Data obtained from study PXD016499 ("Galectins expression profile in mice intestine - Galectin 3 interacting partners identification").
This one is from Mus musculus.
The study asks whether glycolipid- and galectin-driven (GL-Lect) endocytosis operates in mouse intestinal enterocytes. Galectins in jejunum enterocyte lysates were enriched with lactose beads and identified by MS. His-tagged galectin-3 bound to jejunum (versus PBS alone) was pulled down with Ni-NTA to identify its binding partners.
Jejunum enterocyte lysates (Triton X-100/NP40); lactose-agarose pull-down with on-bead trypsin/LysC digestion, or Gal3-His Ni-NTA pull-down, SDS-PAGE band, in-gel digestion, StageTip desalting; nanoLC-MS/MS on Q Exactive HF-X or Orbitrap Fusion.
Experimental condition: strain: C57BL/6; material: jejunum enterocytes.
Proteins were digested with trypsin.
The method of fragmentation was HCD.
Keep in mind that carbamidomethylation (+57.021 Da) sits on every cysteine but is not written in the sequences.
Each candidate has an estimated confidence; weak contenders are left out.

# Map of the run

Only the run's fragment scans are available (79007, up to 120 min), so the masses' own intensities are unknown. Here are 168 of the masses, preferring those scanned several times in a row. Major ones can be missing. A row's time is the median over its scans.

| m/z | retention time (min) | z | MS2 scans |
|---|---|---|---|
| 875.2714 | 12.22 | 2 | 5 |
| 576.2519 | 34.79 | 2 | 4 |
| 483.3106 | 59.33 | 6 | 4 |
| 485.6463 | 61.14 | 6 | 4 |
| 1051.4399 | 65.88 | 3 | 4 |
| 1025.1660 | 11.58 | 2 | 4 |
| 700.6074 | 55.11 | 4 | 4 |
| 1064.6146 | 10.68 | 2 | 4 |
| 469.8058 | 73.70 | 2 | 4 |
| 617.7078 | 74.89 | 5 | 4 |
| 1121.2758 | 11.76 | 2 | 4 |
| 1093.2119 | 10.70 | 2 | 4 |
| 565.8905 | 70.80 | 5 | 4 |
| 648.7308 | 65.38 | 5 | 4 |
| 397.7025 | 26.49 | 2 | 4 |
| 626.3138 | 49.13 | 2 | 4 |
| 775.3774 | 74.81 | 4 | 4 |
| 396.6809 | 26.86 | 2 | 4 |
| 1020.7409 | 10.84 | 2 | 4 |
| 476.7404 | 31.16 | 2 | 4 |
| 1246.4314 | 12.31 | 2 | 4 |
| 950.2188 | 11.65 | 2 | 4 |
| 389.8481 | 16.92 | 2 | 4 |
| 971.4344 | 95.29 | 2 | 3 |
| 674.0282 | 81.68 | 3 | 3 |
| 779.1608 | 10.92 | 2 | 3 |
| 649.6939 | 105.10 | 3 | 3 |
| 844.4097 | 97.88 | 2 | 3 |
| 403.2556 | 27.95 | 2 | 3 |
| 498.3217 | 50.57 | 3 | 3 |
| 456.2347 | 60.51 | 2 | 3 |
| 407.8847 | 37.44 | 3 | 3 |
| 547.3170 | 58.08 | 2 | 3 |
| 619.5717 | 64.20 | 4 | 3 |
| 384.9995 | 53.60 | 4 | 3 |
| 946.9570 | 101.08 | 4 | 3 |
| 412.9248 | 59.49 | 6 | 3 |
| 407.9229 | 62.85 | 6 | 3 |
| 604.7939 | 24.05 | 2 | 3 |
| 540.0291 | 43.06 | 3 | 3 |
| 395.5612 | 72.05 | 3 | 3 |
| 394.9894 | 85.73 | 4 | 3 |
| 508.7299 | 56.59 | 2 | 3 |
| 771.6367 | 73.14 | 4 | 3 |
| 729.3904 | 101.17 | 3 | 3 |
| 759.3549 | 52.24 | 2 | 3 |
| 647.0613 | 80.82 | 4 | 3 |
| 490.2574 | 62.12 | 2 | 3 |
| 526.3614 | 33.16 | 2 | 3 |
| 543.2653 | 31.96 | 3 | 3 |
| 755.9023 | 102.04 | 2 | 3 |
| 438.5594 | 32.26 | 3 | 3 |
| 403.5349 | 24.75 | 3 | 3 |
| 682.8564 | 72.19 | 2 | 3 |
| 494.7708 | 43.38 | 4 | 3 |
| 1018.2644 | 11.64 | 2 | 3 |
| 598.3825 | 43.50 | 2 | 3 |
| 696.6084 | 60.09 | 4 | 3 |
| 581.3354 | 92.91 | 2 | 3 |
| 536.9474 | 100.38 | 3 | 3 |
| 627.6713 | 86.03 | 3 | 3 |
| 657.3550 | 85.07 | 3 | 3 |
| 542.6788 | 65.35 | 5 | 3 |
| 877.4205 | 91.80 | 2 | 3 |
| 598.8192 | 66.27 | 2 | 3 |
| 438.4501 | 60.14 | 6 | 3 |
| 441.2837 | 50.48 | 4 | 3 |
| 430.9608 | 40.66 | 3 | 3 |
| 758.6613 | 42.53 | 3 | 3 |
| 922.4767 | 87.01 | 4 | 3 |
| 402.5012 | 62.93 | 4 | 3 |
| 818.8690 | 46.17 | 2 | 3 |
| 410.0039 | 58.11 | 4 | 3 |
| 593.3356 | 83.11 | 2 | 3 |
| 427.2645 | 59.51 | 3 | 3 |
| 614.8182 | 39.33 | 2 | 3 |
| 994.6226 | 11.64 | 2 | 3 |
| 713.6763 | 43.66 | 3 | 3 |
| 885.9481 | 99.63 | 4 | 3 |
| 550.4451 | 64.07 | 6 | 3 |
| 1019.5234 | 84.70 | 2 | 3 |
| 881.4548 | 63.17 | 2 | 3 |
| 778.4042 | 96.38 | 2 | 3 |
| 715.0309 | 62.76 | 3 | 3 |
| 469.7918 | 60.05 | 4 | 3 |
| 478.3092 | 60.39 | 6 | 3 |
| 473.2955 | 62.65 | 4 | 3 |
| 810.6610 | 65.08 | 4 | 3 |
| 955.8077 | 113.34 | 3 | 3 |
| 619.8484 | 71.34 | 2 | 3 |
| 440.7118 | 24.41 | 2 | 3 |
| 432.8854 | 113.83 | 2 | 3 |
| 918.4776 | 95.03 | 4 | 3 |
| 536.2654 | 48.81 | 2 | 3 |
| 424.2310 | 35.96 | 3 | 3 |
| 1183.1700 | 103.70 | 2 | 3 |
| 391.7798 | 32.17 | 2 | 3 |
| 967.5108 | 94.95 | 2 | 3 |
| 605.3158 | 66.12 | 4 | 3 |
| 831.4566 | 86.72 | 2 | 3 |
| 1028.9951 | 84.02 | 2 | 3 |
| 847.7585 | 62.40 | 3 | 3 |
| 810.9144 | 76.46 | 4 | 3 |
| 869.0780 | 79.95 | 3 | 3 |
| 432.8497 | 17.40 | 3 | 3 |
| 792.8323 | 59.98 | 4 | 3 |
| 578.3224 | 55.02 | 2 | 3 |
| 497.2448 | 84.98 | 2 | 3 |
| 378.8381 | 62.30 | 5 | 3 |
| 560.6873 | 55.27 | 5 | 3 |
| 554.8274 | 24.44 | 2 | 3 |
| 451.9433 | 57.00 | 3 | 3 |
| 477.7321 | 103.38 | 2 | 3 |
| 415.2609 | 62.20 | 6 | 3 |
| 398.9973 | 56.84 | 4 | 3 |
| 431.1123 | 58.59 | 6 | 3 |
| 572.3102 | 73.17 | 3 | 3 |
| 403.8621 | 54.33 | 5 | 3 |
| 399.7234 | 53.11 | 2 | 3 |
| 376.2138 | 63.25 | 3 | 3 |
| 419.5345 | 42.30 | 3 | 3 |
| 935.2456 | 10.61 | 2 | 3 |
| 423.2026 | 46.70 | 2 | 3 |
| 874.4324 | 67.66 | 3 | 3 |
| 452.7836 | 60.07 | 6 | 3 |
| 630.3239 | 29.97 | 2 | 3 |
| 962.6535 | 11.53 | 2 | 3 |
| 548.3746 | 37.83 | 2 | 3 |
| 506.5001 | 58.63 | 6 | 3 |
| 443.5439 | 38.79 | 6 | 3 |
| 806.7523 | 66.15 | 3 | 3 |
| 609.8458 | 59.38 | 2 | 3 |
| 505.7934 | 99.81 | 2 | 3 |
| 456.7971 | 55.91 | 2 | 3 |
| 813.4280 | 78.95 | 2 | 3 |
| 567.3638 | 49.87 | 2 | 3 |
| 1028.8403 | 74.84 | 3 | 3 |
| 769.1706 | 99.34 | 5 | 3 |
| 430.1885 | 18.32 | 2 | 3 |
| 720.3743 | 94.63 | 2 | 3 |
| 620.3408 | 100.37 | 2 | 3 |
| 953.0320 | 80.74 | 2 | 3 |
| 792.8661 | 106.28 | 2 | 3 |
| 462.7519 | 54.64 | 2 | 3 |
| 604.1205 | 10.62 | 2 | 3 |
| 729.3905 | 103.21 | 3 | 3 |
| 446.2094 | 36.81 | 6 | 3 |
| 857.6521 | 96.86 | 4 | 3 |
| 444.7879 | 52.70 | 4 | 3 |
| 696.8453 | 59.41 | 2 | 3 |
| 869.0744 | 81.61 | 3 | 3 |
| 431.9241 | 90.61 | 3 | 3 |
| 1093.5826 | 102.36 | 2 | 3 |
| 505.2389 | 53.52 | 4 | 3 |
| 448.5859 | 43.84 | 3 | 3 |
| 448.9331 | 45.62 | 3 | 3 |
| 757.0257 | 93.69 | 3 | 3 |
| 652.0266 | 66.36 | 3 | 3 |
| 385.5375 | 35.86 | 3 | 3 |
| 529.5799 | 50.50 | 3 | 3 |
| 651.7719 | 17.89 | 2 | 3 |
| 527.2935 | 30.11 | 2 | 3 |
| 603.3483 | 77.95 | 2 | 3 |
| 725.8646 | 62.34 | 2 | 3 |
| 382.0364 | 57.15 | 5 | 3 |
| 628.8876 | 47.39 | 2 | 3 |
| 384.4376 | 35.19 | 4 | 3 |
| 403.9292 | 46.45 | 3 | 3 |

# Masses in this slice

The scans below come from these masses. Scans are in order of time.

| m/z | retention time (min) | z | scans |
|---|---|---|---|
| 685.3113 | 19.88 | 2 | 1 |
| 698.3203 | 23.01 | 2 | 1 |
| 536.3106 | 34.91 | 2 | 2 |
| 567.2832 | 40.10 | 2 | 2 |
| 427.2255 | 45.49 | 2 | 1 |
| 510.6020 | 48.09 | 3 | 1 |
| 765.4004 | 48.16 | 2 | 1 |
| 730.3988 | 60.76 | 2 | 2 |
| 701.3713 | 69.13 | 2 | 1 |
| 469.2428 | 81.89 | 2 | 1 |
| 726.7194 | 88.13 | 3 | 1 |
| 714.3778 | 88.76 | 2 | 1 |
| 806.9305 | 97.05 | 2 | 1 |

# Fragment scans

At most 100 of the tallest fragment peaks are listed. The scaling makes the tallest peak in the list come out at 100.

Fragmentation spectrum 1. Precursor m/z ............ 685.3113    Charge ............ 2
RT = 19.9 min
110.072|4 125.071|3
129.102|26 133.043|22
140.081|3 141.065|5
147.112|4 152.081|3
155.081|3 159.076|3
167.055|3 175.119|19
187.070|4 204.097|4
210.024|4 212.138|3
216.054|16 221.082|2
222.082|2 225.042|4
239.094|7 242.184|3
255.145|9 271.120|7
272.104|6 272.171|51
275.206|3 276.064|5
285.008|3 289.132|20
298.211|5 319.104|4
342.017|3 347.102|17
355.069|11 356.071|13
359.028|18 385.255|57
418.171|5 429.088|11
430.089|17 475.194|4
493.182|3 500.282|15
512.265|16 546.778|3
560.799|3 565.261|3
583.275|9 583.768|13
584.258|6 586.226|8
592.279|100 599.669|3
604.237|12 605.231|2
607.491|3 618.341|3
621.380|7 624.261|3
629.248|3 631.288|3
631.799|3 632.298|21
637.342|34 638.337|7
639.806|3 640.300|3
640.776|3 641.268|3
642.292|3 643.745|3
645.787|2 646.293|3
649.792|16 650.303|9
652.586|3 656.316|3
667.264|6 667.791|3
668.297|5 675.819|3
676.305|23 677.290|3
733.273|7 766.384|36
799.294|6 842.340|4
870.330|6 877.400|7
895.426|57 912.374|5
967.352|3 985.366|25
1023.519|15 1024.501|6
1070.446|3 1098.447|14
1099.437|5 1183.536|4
Peak identities: 175.119 is y(1) +R | 272.171 is y(2) +P | 385.255 is y(3) +I | 500.282 is y(4) +D | 637.342 is y(5) +H | 766.384 is y(6) +E | 895.426 is y(7) +E | 1023.519 is y(8) +K | 512.265 is y(8) 2+ | 1183.536 is y(9) +C | 592.279 is y(9) 2+ | 649.792 is y(10) 2+ +D | 187.070 is b(2) +AD | 347.102 is b(3) +C | 475.194 is b(4) +K | 604.237 is b(5) +E | 733.273 is b(6) +E | 870.330 is b(7) +H | 985.366 is b(8) +D | 493.182 is b(8) 2+ | 1098.447 is b(9) +I | 255.145 is y(2)-NH3 | 583.275 is y(9)-H2O 2+ | 583.768 is y(9)-NH3 2+ | 586.226 is b(5)-H2O | 967.352 is b(8)-H2O | 159.076 is a(2) | 319.104 is a(3) | 842.340 is a(7) | 676.305 is prec-H2O 2+ | 276.064 is internal-DC | 289.132 is internal-CK | 110.072 is H immonium | 133.043 is C(cam) immonium
Top hit: ADCKEEHDIPR
Probability correct: 0.99

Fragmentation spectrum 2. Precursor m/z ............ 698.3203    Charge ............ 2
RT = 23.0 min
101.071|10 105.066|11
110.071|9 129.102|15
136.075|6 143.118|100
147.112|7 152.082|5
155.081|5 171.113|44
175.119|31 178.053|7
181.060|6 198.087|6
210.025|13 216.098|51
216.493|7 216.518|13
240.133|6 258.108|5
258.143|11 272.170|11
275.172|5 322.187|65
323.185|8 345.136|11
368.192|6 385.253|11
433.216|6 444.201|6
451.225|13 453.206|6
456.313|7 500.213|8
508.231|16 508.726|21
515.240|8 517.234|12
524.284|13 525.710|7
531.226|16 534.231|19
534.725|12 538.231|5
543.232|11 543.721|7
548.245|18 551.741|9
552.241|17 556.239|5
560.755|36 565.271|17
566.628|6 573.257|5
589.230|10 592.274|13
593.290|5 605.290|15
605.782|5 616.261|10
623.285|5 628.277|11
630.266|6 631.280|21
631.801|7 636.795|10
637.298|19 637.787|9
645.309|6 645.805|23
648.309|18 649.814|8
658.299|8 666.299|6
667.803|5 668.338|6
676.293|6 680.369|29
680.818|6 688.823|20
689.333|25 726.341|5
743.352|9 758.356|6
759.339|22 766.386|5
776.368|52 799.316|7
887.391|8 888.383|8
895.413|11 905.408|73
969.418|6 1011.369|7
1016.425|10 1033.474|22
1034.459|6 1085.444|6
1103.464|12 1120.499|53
Peak identities: no ion series assigned
Top hit: no reliable match

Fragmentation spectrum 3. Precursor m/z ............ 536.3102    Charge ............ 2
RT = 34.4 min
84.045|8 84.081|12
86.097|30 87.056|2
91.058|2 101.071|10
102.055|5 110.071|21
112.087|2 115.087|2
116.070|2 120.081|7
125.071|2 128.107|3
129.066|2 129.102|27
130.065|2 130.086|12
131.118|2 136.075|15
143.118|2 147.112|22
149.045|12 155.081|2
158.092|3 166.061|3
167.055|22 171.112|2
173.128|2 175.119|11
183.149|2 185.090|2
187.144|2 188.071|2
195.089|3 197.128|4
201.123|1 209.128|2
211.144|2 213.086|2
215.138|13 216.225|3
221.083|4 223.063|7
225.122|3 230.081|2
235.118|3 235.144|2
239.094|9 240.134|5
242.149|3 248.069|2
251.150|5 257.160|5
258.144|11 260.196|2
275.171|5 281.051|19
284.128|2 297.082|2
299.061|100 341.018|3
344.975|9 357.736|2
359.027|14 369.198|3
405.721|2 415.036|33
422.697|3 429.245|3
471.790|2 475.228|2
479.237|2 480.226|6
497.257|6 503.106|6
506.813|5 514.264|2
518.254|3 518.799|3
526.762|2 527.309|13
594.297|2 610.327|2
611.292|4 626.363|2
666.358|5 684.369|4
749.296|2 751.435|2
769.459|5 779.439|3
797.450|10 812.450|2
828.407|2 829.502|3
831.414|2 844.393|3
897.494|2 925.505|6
Peak identities: 147.112 is y(1) +K | 275.171 is y(2) +Q | 357.736 is y(6) 2+ | 829.502 is y(7) +D | 471.790 is y(8) 2+ +I | 514.264 is b(4) | 684.369 is b(6) +LG | 797.450 is b(7) +I | 925.505 is b(8) +Q | 129.102 is y(1)-H2O | 130.086 is y(1)-NH3 | 257.160 is y(2)-H2O | 258.144 is y(2)-NH3 | 812.450 is y(7)-NH3 | 225.122 is b(2)-H2O | 610.327 is b(5)-NH3 | 666.358 is b(6)-H2O | 779.439 is b(7)-H2O | 102.055 is a(1) | 215.138 is a(2) | 769.459 is a(7) | 527.309 is prec-H2O 2+ | 84.045 is E-H2O immonium | 84.081 is K-NH3 immonium | 86.097 is L/I immonium | 101.071 is Q immonium | 112.087 is R-NH3 immonium
Top hit: EIDRLGIQK
Probability correct: 0.99

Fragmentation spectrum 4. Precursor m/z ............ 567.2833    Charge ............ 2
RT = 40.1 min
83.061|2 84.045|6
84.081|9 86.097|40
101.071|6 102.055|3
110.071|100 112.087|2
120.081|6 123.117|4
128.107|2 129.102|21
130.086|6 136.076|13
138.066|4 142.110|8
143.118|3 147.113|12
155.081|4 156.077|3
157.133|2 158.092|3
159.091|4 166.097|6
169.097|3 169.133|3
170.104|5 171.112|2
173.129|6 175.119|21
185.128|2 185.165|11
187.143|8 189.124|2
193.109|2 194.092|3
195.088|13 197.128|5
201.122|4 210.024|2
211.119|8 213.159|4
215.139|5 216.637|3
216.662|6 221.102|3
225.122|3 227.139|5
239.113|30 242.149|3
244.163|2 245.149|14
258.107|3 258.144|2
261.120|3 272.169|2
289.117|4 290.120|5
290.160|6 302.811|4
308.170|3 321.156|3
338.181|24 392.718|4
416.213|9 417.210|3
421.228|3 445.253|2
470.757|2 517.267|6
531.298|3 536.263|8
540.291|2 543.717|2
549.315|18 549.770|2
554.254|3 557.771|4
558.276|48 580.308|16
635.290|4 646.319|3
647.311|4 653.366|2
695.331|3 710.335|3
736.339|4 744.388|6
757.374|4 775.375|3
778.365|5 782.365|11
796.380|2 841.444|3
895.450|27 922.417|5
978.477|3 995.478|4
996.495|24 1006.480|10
Peak identities: 175.119 is y(1) +R | 338.181 is y(2) +Y | 580.308 is y(4) +LE | 695.331 is y(5) +D | 782.365 is y(6) +S | 895.450 is y(7) +L | 996.495 is y(8) +T | 239.113 is b(2) +HT | 554.254 is b(5) +LSD | 796.380 is b(7) +LE | 158.092 is y(1)-NH3 | 321.156 is y(2)-NH3 | 978.477 is y(8)-H2O | 221.102 is b(2)-H2O | 778.365 is b(7)-H2O | 211.119 is a(2) | 558.276 is prec-H2O 2+ | 173.129 is internal-LS-CO | 187.143 is internal-TL-CO | 197.128 is internal-TL-H2O | 201.122 is internal-LS | 215.139 is internal-TL | 84.045 is E-H2O immonium | 86.097 is L/I immonium | 102.055 is E immonium | 110.071 is H immonium | 112.087 is R-NH3 immonium | 136.076 is Y immonium
Top hit: HTLSDLEYR
Probability correct: 0.99

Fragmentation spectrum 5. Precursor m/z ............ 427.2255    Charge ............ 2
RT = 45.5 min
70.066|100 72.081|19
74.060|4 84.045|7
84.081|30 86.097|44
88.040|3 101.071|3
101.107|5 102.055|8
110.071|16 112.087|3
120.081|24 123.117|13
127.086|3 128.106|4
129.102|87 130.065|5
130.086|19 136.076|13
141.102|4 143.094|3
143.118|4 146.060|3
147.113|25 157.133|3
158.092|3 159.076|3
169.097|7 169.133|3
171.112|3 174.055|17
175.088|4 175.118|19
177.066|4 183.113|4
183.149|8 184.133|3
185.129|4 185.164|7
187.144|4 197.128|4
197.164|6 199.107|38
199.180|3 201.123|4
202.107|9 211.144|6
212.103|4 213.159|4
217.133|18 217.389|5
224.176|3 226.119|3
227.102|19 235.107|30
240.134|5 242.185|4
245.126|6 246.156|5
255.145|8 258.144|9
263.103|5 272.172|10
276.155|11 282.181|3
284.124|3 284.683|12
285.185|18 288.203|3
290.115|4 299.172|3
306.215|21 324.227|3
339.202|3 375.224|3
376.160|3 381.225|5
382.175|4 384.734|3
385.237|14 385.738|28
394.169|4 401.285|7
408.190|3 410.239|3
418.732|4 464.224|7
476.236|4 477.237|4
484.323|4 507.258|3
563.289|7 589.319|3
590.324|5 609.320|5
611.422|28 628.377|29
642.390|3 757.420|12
Peak identities: 147.113 is y(1) +K | 276.155 is y(2) +E | 375.224 is y(3) +V | 609.320 is y(5) +YA | 245.126 is b(2) +PF | 408.190 is b(3) +Y | 129.102 is y(1)-H2O | 130.086 is y(1)-NH3 | 258.144 is y(2)-H2O | 217.133 is a(2) | 382.175 is internal-FYA | 70.066 is P immonium | 72.081 is V immonium | 84.045 is E-H2O immonium | 84.081 is K-NH3 immonium | 101.107 is K immonium | 102.055 is E immonium | 120.081 is F immonium | 136.076 is Y immonium
Top hit: PFYAVEK
Probability correct: 0.65

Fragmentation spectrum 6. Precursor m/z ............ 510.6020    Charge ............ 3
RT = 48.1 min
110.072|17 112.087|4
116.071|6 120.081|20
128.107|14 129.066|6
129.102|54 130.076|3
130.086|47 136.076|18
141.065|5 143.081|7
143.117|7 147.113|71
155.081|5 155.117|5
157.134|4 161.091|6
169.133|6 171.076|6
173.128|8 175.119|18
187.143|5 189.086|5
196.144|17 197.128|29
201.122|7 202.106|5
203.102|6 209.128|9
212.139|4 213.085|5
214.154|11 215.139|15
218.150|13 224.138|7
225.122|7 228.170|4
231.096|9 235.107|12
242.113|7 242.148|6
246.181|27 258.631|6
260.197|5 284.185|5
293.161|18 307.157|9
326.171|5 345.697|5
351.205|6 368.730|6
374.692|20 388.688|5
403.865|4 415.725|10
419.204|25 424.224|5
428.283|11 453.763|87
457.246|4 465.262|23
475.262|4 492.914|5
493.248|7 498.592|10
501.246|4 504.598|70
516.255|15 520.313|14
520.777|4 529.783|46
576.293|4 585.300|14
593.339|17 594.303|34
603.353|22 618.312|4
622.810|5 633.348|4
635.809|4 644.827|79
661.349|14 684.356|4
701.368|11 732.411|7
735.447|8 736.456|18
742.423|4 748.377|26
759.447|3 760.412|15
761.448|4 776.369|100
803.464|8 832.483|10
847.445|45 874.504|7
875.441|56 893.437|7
Peak identities: 175.119 is y(1) +R | 351.205 is y(5) 2+ | 415.725 is y(6) 2+ +E | 465.262 is y(7) 2+ +V | 529.783 is y(8) 2+ +E | 594.303 is y(9) 2+ +E | 644.827 is y(10) 2+ +T | 701.368 is y(11) 2+ +L | 242.148 is b(2) +QL | 520.777 is y(8)-H2O 2+ | 585.300 is y(9)-H2O 2+ | 224.138 is b(2)-H2O | 225.122 is b(2)-NH3 | 326.171 is b(3)-NH3 | 214.154 is a(2) | 504.598 is prec-H2O 3+ | 112.087 is R-NH3 immonium
Top hit: QLTEEVEQLRER
Probability correct: 0.99

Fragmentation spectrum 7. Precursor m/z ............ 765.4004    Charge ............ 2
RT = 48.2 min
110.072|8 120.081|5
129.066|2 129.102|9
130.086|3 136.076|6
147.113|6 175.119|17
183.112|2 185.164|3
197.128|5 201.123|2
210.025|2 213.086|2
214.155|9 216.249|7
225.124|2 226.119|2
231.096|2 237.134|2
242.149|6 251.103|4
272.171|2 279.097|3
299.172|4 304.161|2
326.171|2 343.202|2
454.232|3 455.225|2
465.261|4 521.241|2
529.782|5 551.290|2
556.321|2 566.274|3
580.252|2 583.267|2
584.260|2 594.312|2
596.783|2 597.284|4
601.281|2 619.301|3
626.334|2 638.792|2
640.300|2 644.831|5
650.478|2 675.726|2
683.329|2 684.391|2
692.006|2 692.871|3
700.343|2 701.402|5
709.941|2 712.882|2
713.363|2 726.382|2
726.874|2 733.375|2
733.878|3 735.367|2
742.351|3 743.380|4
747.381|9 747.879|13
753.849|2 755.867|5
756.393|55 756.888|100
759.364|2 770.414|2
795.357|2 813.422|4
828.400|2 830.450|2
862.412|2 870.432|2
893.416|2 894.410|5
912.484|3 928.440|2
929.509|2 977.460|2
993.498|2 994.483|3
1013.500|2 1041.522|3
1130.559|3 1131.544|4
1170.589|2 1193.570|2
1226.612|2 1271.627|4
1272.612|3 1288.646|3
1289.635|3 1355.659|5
Same neutral mass as scan 6, at another charge and at about the same time. Shared peaks include scan 6's b(2), y(1), y(7) 2+, y(8) 2+ and y(10) 2+.
Peak identities: 175.119 is y(1) +R | 304.161 is y(2) +E | 701.402 is y(5) +QLR | 830.450 is y(6) +E | 929.509 is y(7) +V | 465.261 is y(7) 2+ | 529.782 is y(8) 2+ +E | 1288.646 is y(10) +TE | 644.831 is y(10) 2+ | 242.149 is b(2) +QL | 601.281 is b(5) +TEE | 700.343 is b(6) +V | 556.321 is y(4)-NH3 | 813.422 is y(6)-NH3 | 912.484 is y(7)-NH3 | 1041.522 is y(8)-NH3 | 1271.627 is y(10)-NH3 | 225.124 is b(2)-NH3 | 326.171 is b(3)-NH3 | 454.232 is b(4)-H2O | 583.267 is b(5)-H2O | 584.260 is b(5)-NH3 | 683.329 is b(6)-NH3 | 214.155 is a(2) | 756.393 is prec-H2O 2+ | 756.888 is prec-NH3 2+ | 213.086 is internal-TE-H2O | 231.096 is internal-TE
Top hit: QLTEEVEQLRER
Probability correct: 0.99

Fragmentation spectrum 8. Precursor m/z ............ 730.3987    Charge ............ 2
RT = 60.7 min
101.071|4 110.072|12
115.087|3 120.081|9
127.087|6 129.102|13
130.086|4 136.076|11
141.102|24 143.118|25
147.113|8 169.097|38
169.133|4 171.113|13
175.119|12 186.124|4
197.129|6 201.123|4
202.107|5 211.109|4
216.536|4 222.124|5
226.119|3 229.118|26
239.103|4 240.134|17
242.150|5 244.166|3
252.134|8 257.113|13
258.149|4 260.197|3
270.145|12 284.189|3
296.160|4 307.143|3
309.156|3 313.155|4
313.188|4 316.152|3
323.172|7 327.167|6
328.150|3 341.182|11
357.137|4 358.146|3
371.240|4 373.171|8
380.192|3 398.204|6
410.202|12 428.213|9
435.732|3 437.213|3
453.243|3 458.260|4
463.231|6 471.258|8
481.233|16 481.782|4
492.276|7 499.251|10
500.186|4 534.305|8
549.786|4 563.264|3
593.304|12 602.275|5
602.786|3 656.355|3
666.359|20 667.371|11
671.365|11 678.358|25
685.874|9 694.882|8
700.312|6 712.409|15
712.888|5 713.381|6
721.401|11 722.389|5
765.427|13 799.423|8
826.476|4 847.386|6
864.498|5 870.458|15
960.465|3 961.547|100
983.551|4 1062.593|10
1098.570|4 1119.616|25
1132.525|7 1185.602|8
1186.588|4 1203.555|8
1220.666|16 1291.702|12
Peak identities: 175.119 is y(1) +R | 666.359 is y(6) | 765.427 is y(7) +V | 864.498 is y(8) +V | 961.547 is y(9) +P | 1062.593 is y(10) +T | 1119.616 is y(11) +G | 1220.666 is y(12) +T | 1291.702 is y(13) +A | 694.882 is y(14) 2+ +P | 169.097 is b(2) +AP | 240.134 is b(3) +A | 341.182 is b(4) +T | 398.204 is b(5) +G | 499.251 is b(6) +T | 534.305 is y(4)-H2O | 685.874 is y(14)-H2O 2+ | 222.124 is b(3)-H2O | 323.172 is b(4)-H2O | 380.192 is b(5)-H2O | 141.102 is a(2) | 313.188 is a(4) | 471.258 is a(6) | 721.401 is prec-H2O 2+ | 143.118 is internal-GL-CO | 169.133 is internal-PV-CO | 171.113 is internal-GL | 197.129 is internal-PV | 252.134 is internal-PAT-H2O | 270.145 is internal-PAT | 327.167 is internal-PATG | 428.213 is internal-PATGT | 136.076 is Y immonium
Top hit: APATGTPVVGGLTYR
Probability correct: 0.99

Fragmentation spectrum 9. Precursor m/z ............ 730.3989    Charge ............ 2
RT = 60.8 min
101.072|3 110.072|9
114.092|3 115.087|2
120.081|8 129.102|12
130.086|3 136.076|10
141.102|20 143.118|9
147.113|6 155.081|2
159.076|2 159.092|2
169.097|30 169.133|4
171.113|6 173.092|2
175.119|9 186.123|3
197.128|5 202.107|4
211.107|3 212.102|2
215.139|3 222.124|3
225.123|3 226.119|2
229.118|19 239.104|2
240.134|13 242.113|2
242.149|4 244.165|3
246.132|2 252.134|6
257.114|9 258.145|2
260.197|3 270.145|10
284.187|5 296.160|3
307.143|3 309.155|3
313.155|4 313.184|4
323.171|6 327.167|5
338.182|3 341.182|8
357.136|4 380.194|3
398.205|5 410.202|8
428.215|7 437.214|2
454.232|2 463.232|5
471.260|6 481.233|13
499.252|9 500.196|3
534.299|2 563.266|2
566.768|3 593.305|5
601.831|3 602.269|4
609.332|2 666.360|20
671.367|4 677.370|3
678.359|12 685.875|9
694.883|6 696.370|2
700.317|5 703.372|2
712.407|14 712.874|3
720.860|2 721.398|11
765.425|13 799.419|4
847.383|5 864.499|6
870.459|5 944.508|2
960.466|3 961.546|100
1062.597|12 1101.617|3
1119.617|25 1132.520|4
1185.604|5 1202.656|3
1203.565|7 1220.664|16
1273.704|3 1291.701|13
The same precursor as scan 8 and at about the same time. Recurring here: that scan's y(7), y(8), y(9), y(10), y(11), y(12), y(13) and y(14) 2+.
Peak identities: 175.119 is y(1) +R | 338.182 is y(2) +Y | 609.332 is y(5) +GLT | 666.360 is y(6) +G | 765.425 is y(7) +V | 864.499 is y(8) +V | 961.546 is y(9) +P | 1062.597 is y(10) +T | 1119.617 is y(11) +G | 1220.664 is y(12) +T | 1291.701 is y(13) +A | 694.883 is y(14) 2+ +P | 169.097 is b(2) +AP | 240.134 is b(3) +A | 341.182 is b(4) +T | 398.205 is b(5) +G | 499.252 is b(6) +T | 534.299 is y(4)-H2O | 1202.656 is y(12)-H2O | 601.831 is y(12)-H2O 2+ | 685.875 is y(14)-H2O 2+ | 222.124 is b(3)-H2O | 323.171 is b(4)-H2O | 380.194 is b(5)-H2O | 141.102 is a(2) | 471.260 is a(6) | 721.398 is prec-H2O 2+ | 143.118 is internal-GL-CO | 155.081 is internal-AT-H2O | 159.076 is internal-TG | 169.133 is internal-PV-CO | 171.113 is internal-GL | 173.092 is internal-AT | 197.128 is internal-PV | 215.139 is internal-LT | 252.134 is internal-PAT-H2O | 270.145 is internal-PAT | 327.167 is internal-PATG | 428.215 is internal-PATGT | 136.076 is Y immonium
Top hit: APATGTPVVGGLTYR
Probability correct: 0.99

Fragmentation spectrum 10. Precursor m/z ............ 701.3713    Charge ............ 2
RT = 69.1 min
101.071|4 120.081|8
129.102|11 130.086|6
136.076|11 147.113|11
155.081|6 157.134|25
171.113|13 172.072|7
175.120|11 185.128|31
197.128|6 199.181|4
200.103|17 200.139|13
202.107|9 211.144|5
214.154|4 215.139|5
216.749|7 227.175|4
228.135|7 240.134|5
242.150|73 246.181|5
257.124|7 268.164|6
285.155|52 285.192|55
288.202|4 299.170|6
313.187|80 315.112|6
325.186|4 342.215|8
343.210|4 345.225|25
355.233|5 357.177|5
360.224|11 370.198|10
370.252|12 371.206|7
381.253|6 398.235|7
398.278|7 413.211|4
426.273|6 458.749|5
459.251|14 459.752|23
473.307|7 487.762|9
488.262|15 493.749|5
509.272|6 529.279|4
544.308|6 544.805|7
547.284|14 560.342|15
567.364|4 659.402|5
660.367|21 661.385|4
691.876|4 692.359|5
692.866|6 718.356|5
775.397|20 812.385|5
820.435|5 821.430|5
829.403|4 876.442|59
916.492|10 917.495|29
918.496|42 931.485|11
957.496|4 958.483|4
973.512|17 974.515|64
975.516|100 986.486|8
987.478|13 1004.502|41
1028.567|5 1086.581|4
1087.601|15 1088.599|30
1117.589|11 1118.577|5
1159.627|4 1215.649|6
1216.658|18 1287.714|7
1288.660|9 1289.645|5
Peak identities: 175.120 is y(1) +R | 288.202 is y(2) +L | 345.225 is y(3) +G | 547.284 is y(5) +SD | 660.367 is y(6) +L | 775.397 is y(7) +D | 876.442 is y(8) +T | 1004.502 is y(9) +Q | 1117.589 is y(10) +L | 1288.660 is y(12) +GN | 171.113 is b(2) +IG | 285.155 is b(3) +N | 398.235 is b(4) +L | 529.279 is y(5)-H2O | 986.486 is y(9)-H2O | 987.478 is y(9)-NH3 | 493.749 is y(9)-H2O 2+ | 509.272 is b(5)-NH3 | 692.359 is prec-H2O 2+ | 692.866 is prec-NH3 2+ | 101.071 is Q immonium
Top hit: IGNLQTDLSDGLR
Probability correct: 0.99
Likely co-fragmented peptide: IAGAIGPCVSLNVK (2+, m/z 699.89): 147.113 is y(1) | 185.128 is b(2) | 242.150 is b(3) | 246.181 is y(2) | 313.187 is b(4) | 360.224 is y(3) | 426.273 is b(5) | 473.307 is y(4) | 560.342 is y(5) | 916.492 is y(8) | 973.512 is y(9)

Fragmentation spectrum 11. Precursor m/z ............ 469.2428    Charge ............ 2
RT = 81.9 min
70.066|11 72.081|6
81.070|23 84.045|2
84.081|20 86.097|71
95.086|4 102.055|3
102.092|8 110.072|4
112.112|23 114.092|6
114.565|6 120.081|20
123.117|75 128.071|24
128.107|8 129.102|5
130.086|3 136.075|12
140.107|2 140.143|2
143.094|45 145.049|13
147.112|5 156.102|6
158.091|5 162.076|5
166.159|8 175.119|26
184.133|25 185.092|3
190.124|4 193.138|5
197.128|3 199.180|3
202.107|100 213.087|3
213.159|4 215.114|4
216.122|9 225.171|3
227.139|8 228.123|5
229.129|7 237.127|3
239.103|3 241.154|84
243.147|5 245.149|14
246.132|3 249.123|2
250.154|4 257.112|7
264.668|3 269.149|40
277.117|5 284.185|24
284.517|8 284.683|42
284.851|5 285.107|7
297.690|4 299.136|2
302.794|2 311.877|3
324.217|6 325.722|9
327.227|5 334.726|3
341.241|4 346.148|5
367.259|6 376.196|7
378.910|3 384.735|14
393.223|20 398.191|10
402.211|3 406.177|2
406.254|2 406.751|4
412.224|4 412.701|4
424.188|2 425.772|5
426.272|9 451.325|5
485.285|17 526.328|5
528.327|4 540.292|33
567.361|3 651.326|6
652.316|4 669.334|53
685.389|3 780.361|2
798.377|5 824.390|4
Peak identities: 175.119 is y(1) +R | 393.223 is y(3) +FA | 540.292 is y(4) +F | 669.334 is y(5) +E | 798.377 is y(6) +E | 140.107 is b(1) +[+26.0157]-L | 269.149 is b(2) +E | 398.191 is b(3) +E | 158.091 is y(1)-NH3 | 229.129 is y(2)-NH3 | 376.196 is y(3)-NH3 | 651.326 is y(5)-H2O | 780.361 is y(6)-H2O | 112.112 is a(1) | 241.154 is a(2) | 406.177 is internal-EFF-H2O | 424.188 is internal-EFF | 84.045 is E-H2O immonium | 86.097 is L/I immonium | 102.055 is E immonium | 120.081 is F immonium
Top hit: [+26.0157]-LEEFFAR
Probability correct: 0.80

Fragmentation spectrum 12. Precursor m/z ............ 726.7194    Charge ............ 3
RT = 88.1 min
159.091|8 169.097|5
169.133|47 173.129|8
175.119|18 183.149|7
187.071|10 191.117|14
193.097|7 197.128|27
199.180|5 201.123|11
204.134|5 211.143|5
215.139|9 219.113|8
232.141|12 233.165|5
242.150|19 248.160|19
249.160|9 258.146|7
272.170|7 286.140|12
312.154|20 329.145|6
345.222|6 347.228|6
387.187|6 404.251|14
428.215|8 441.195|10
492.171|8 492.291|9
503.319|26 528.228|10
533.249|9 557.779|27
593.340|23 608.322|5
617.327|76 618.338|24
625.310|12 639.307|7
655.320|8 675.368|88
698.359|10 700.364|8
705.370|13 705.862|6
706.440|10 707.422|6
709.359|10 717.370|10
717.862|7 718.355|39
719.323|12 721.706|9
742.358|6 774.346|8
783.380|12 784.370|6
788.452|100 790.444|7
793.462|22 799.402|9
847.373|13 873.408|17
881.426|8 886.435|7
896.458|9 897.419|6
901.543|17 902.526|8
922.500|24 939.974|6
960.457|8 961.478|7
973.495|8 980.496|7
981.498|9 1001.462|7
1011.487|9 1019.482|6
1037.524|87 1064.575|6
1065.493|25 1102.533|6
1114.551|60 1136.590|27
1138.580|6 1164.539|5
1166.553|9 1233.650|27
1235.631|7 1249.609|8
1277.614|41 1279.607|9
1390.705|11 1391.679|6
Peak identities: 248.160 is y(2) +TK | 347.228 is y(3) +V | 404.251 is y(4) +G | 503.319 is y(5) +V | 618.338 is y(6) +D | 675.368 is y(7) +G | 788.452 is y(8) +I | 901.543 is y(9) +I | 242.150 is b(2) +IQ | 698.359 is b(6) | 799.402 is b(7) +T | 886.435 is b(8) +S | 1114.551 is b(10) +LD | 557.779 is b(10) 2+ | 1277.614 is b(11) +Y | 639.307 is b(11) 2+ | 1390.705 is b(12) +I | 981.498 is b(9)-H2O | 258.146 is internal-GVT | 286.140 is internal-IGD | 329.145 is internal-GDVG
Top hit: IQVGHYTSLDYIIGDVGVTK
Probability correct: 0.99

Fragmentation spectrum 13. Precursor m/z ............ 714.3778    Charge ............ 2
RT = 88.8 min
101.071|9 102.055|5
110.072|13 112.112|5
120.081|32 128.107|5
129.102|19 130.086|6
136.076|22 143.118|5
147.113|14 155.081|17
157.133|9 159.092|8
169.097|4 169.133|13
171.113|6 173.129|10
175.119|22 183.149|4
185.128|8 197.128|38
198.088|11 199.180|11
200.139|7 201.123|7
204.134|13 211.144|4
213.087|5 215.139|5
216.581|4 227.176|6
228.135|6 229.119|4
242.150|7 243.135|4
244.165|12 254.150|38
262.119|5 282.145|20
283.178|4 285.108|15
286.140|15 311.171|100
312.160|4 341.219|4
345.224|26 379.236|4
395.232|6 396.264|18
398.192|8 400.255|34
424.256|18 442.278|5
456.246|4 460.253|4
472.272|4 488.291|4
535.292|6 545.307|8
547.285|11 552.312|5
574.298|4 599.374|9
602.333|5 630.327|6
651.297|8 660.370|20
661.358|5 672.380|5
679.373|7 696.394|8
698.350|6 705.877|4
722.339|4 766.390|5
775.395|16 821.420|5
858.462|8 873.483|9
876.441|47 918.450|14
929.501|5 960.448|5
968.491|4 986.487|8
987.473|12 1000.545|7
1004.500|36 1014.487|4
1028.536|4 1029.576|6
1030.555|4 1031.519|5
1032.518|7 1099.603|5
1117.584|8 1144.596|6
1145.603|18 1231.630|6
Compared with scan 10, this peptide measures about 26.01 Da heavier. Recurring here: that scan's y(1), y(3), y(5), y(6), y(7), y(8), y(9) and y(10). Shifted by that mass: scan 10's b(2) to 197.128, b(3) to 311.171, b(4) to 424.256.
Peak identities: 175.119 is y(1) +R | 345.224 is y(3) +GL | 460.253 is y(4) +D | 547.285 is y(5) +S | 660.370 is y(6) +L | 775.395 is y(7) +D | 876.441 is y(8) +T | 1004.500 is y(9) +Q | 1117.584 is y(10) +L | 1231.630 is y(11) +N | 197.128 is b(2) +[+26.0157]-IG | 311.171 is b(3) +N | 424.256 is b(4) +L | 552.312 is b(5) +Q | 986.487 is y(9)-H2O | 987.473 is y(9)-NH3 | 535.292 is b(5)-NH3 | 112.112 is a(1) | 169.133 is a(2) | 283.178 is a(3) | 286.140 is internal-DGL | 101.071 is Q immonium
Top hit: [+26.0157]-IGNLQTDLSDGLR
Probability correct: 0.85

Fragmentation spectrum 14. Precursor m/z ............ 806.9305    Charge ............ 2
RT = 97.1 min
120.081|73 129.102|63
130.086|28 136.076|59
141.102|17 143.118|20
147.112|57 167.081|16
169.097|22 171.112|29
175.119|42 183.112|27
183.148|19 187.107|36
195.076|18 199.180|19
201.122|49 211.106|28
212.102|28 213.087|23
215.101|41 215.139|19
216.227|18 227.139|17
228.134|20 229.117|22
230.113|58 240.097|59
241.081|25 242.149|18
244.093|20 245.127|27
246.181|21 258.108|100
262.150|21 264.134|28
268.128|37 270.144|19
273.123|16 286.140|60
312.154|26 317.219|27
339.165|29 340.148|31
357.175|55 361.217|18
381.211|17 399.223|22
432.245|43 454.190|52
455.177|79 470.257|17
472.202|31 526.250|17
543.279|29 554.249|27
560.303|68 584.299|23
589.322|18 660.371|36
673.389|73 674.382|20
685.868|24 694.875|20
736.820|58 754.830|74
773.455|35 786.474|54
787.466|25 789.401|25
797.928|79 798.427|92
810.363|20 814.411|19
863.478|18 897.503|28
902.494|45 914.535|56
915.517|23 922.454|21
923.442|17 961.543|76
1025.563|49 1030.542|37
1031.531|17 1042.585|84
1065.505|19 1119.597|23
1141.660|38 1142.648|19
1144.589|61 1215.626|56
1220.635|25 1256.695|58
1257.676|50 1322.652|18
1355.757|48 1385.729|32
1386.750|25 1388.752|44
Peak identities: 147.112 is y(1) +K | 246.181 is y(2) +V | 317.219 is y(3) +A | 432.245 is y(4) +D | 560.303 is y(5) +Q | 673.389 is y(6) +I | 786.474 is y(7) +L | 914.535 is y(8) +Q | 1042.585 is y(9) +Q | 1141.660 is y(10) +V | 1256.695 is y(11) +D | 1355.757 is y(12) +V | 258.108 is b(2) +QE | 357.175 is b(3) +V | 472.202 is b(4) +D | 129.102 is y(1)-H2O | 130.086 is y(1)-NH3 | 543.279 is y(5)-NH3 | 897.503 is y(8)-NH3 | 1025.563 is y(9)-NH3 | 240.097 is b(2)-H2O | 241.081 is b(2)-NH3 | 339.165 is b(3)-H2O | 340.148 is b(3)-NH3 | 454.190 is b(4)-H2O | 455.177 is b(4)-NH3 | 554.249 is b(5)-NH3 | 810.363 is b(7)-NH3 | 922.454 is b(8)-H2O | 923.442 is b(8)-NH3 | 230.113 is a(2) | 797.928 is prec-H2O 2+ | 798.427 is prec-NH3 2+ | 143.118 is internal-AV-CO | 171.112 is internal-AV | 187.107 is internal-VD-CO | 201.122 is internal-EV-CO | 211.106 is internal-EV-H2O | 215.101 is internal-VD | 228.134 is internal-VQ | 229.117 is internal-EV | 242.149 is internal-QL | 244.093 is internal-QD | 286.140 is internal-DAV | 470.257 is internal-LIQD
Top hit: QEVDVQQLIQDAVK
Probability correct: 0.99

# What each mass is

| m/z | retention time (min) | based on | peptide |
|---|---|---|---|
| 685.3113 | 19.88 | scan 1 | ADCKEEHDIPR |
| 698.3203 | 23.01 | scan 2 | unknown |
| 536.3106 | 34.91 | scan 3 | EIDRLGIQK |
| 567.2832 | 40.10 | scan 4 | HTLSDLEYR |
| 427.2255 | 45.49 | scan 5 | PFYAVEK (uncertain) |
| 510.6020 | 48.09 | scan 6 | QLTEEVEQLRER |
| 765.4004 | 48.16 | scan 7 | QLTEEVEQLRER |
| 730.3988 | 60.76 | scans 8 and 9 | APATGTPVVGGLTYR |
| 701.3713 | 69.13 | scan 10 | IGNLQTDLSDGLR |
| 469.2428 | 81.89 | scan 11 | [+26.0157]-LEEFFAR (uncertain) |
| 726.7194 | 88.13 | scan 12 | IQVGHYTSLDYIIGDVGVTK |
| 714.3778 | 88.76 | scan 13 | [+26.0157]-IGNLQTDLSDGLR |
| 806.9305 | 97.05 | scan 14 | QEVDVQQLIQDAVK |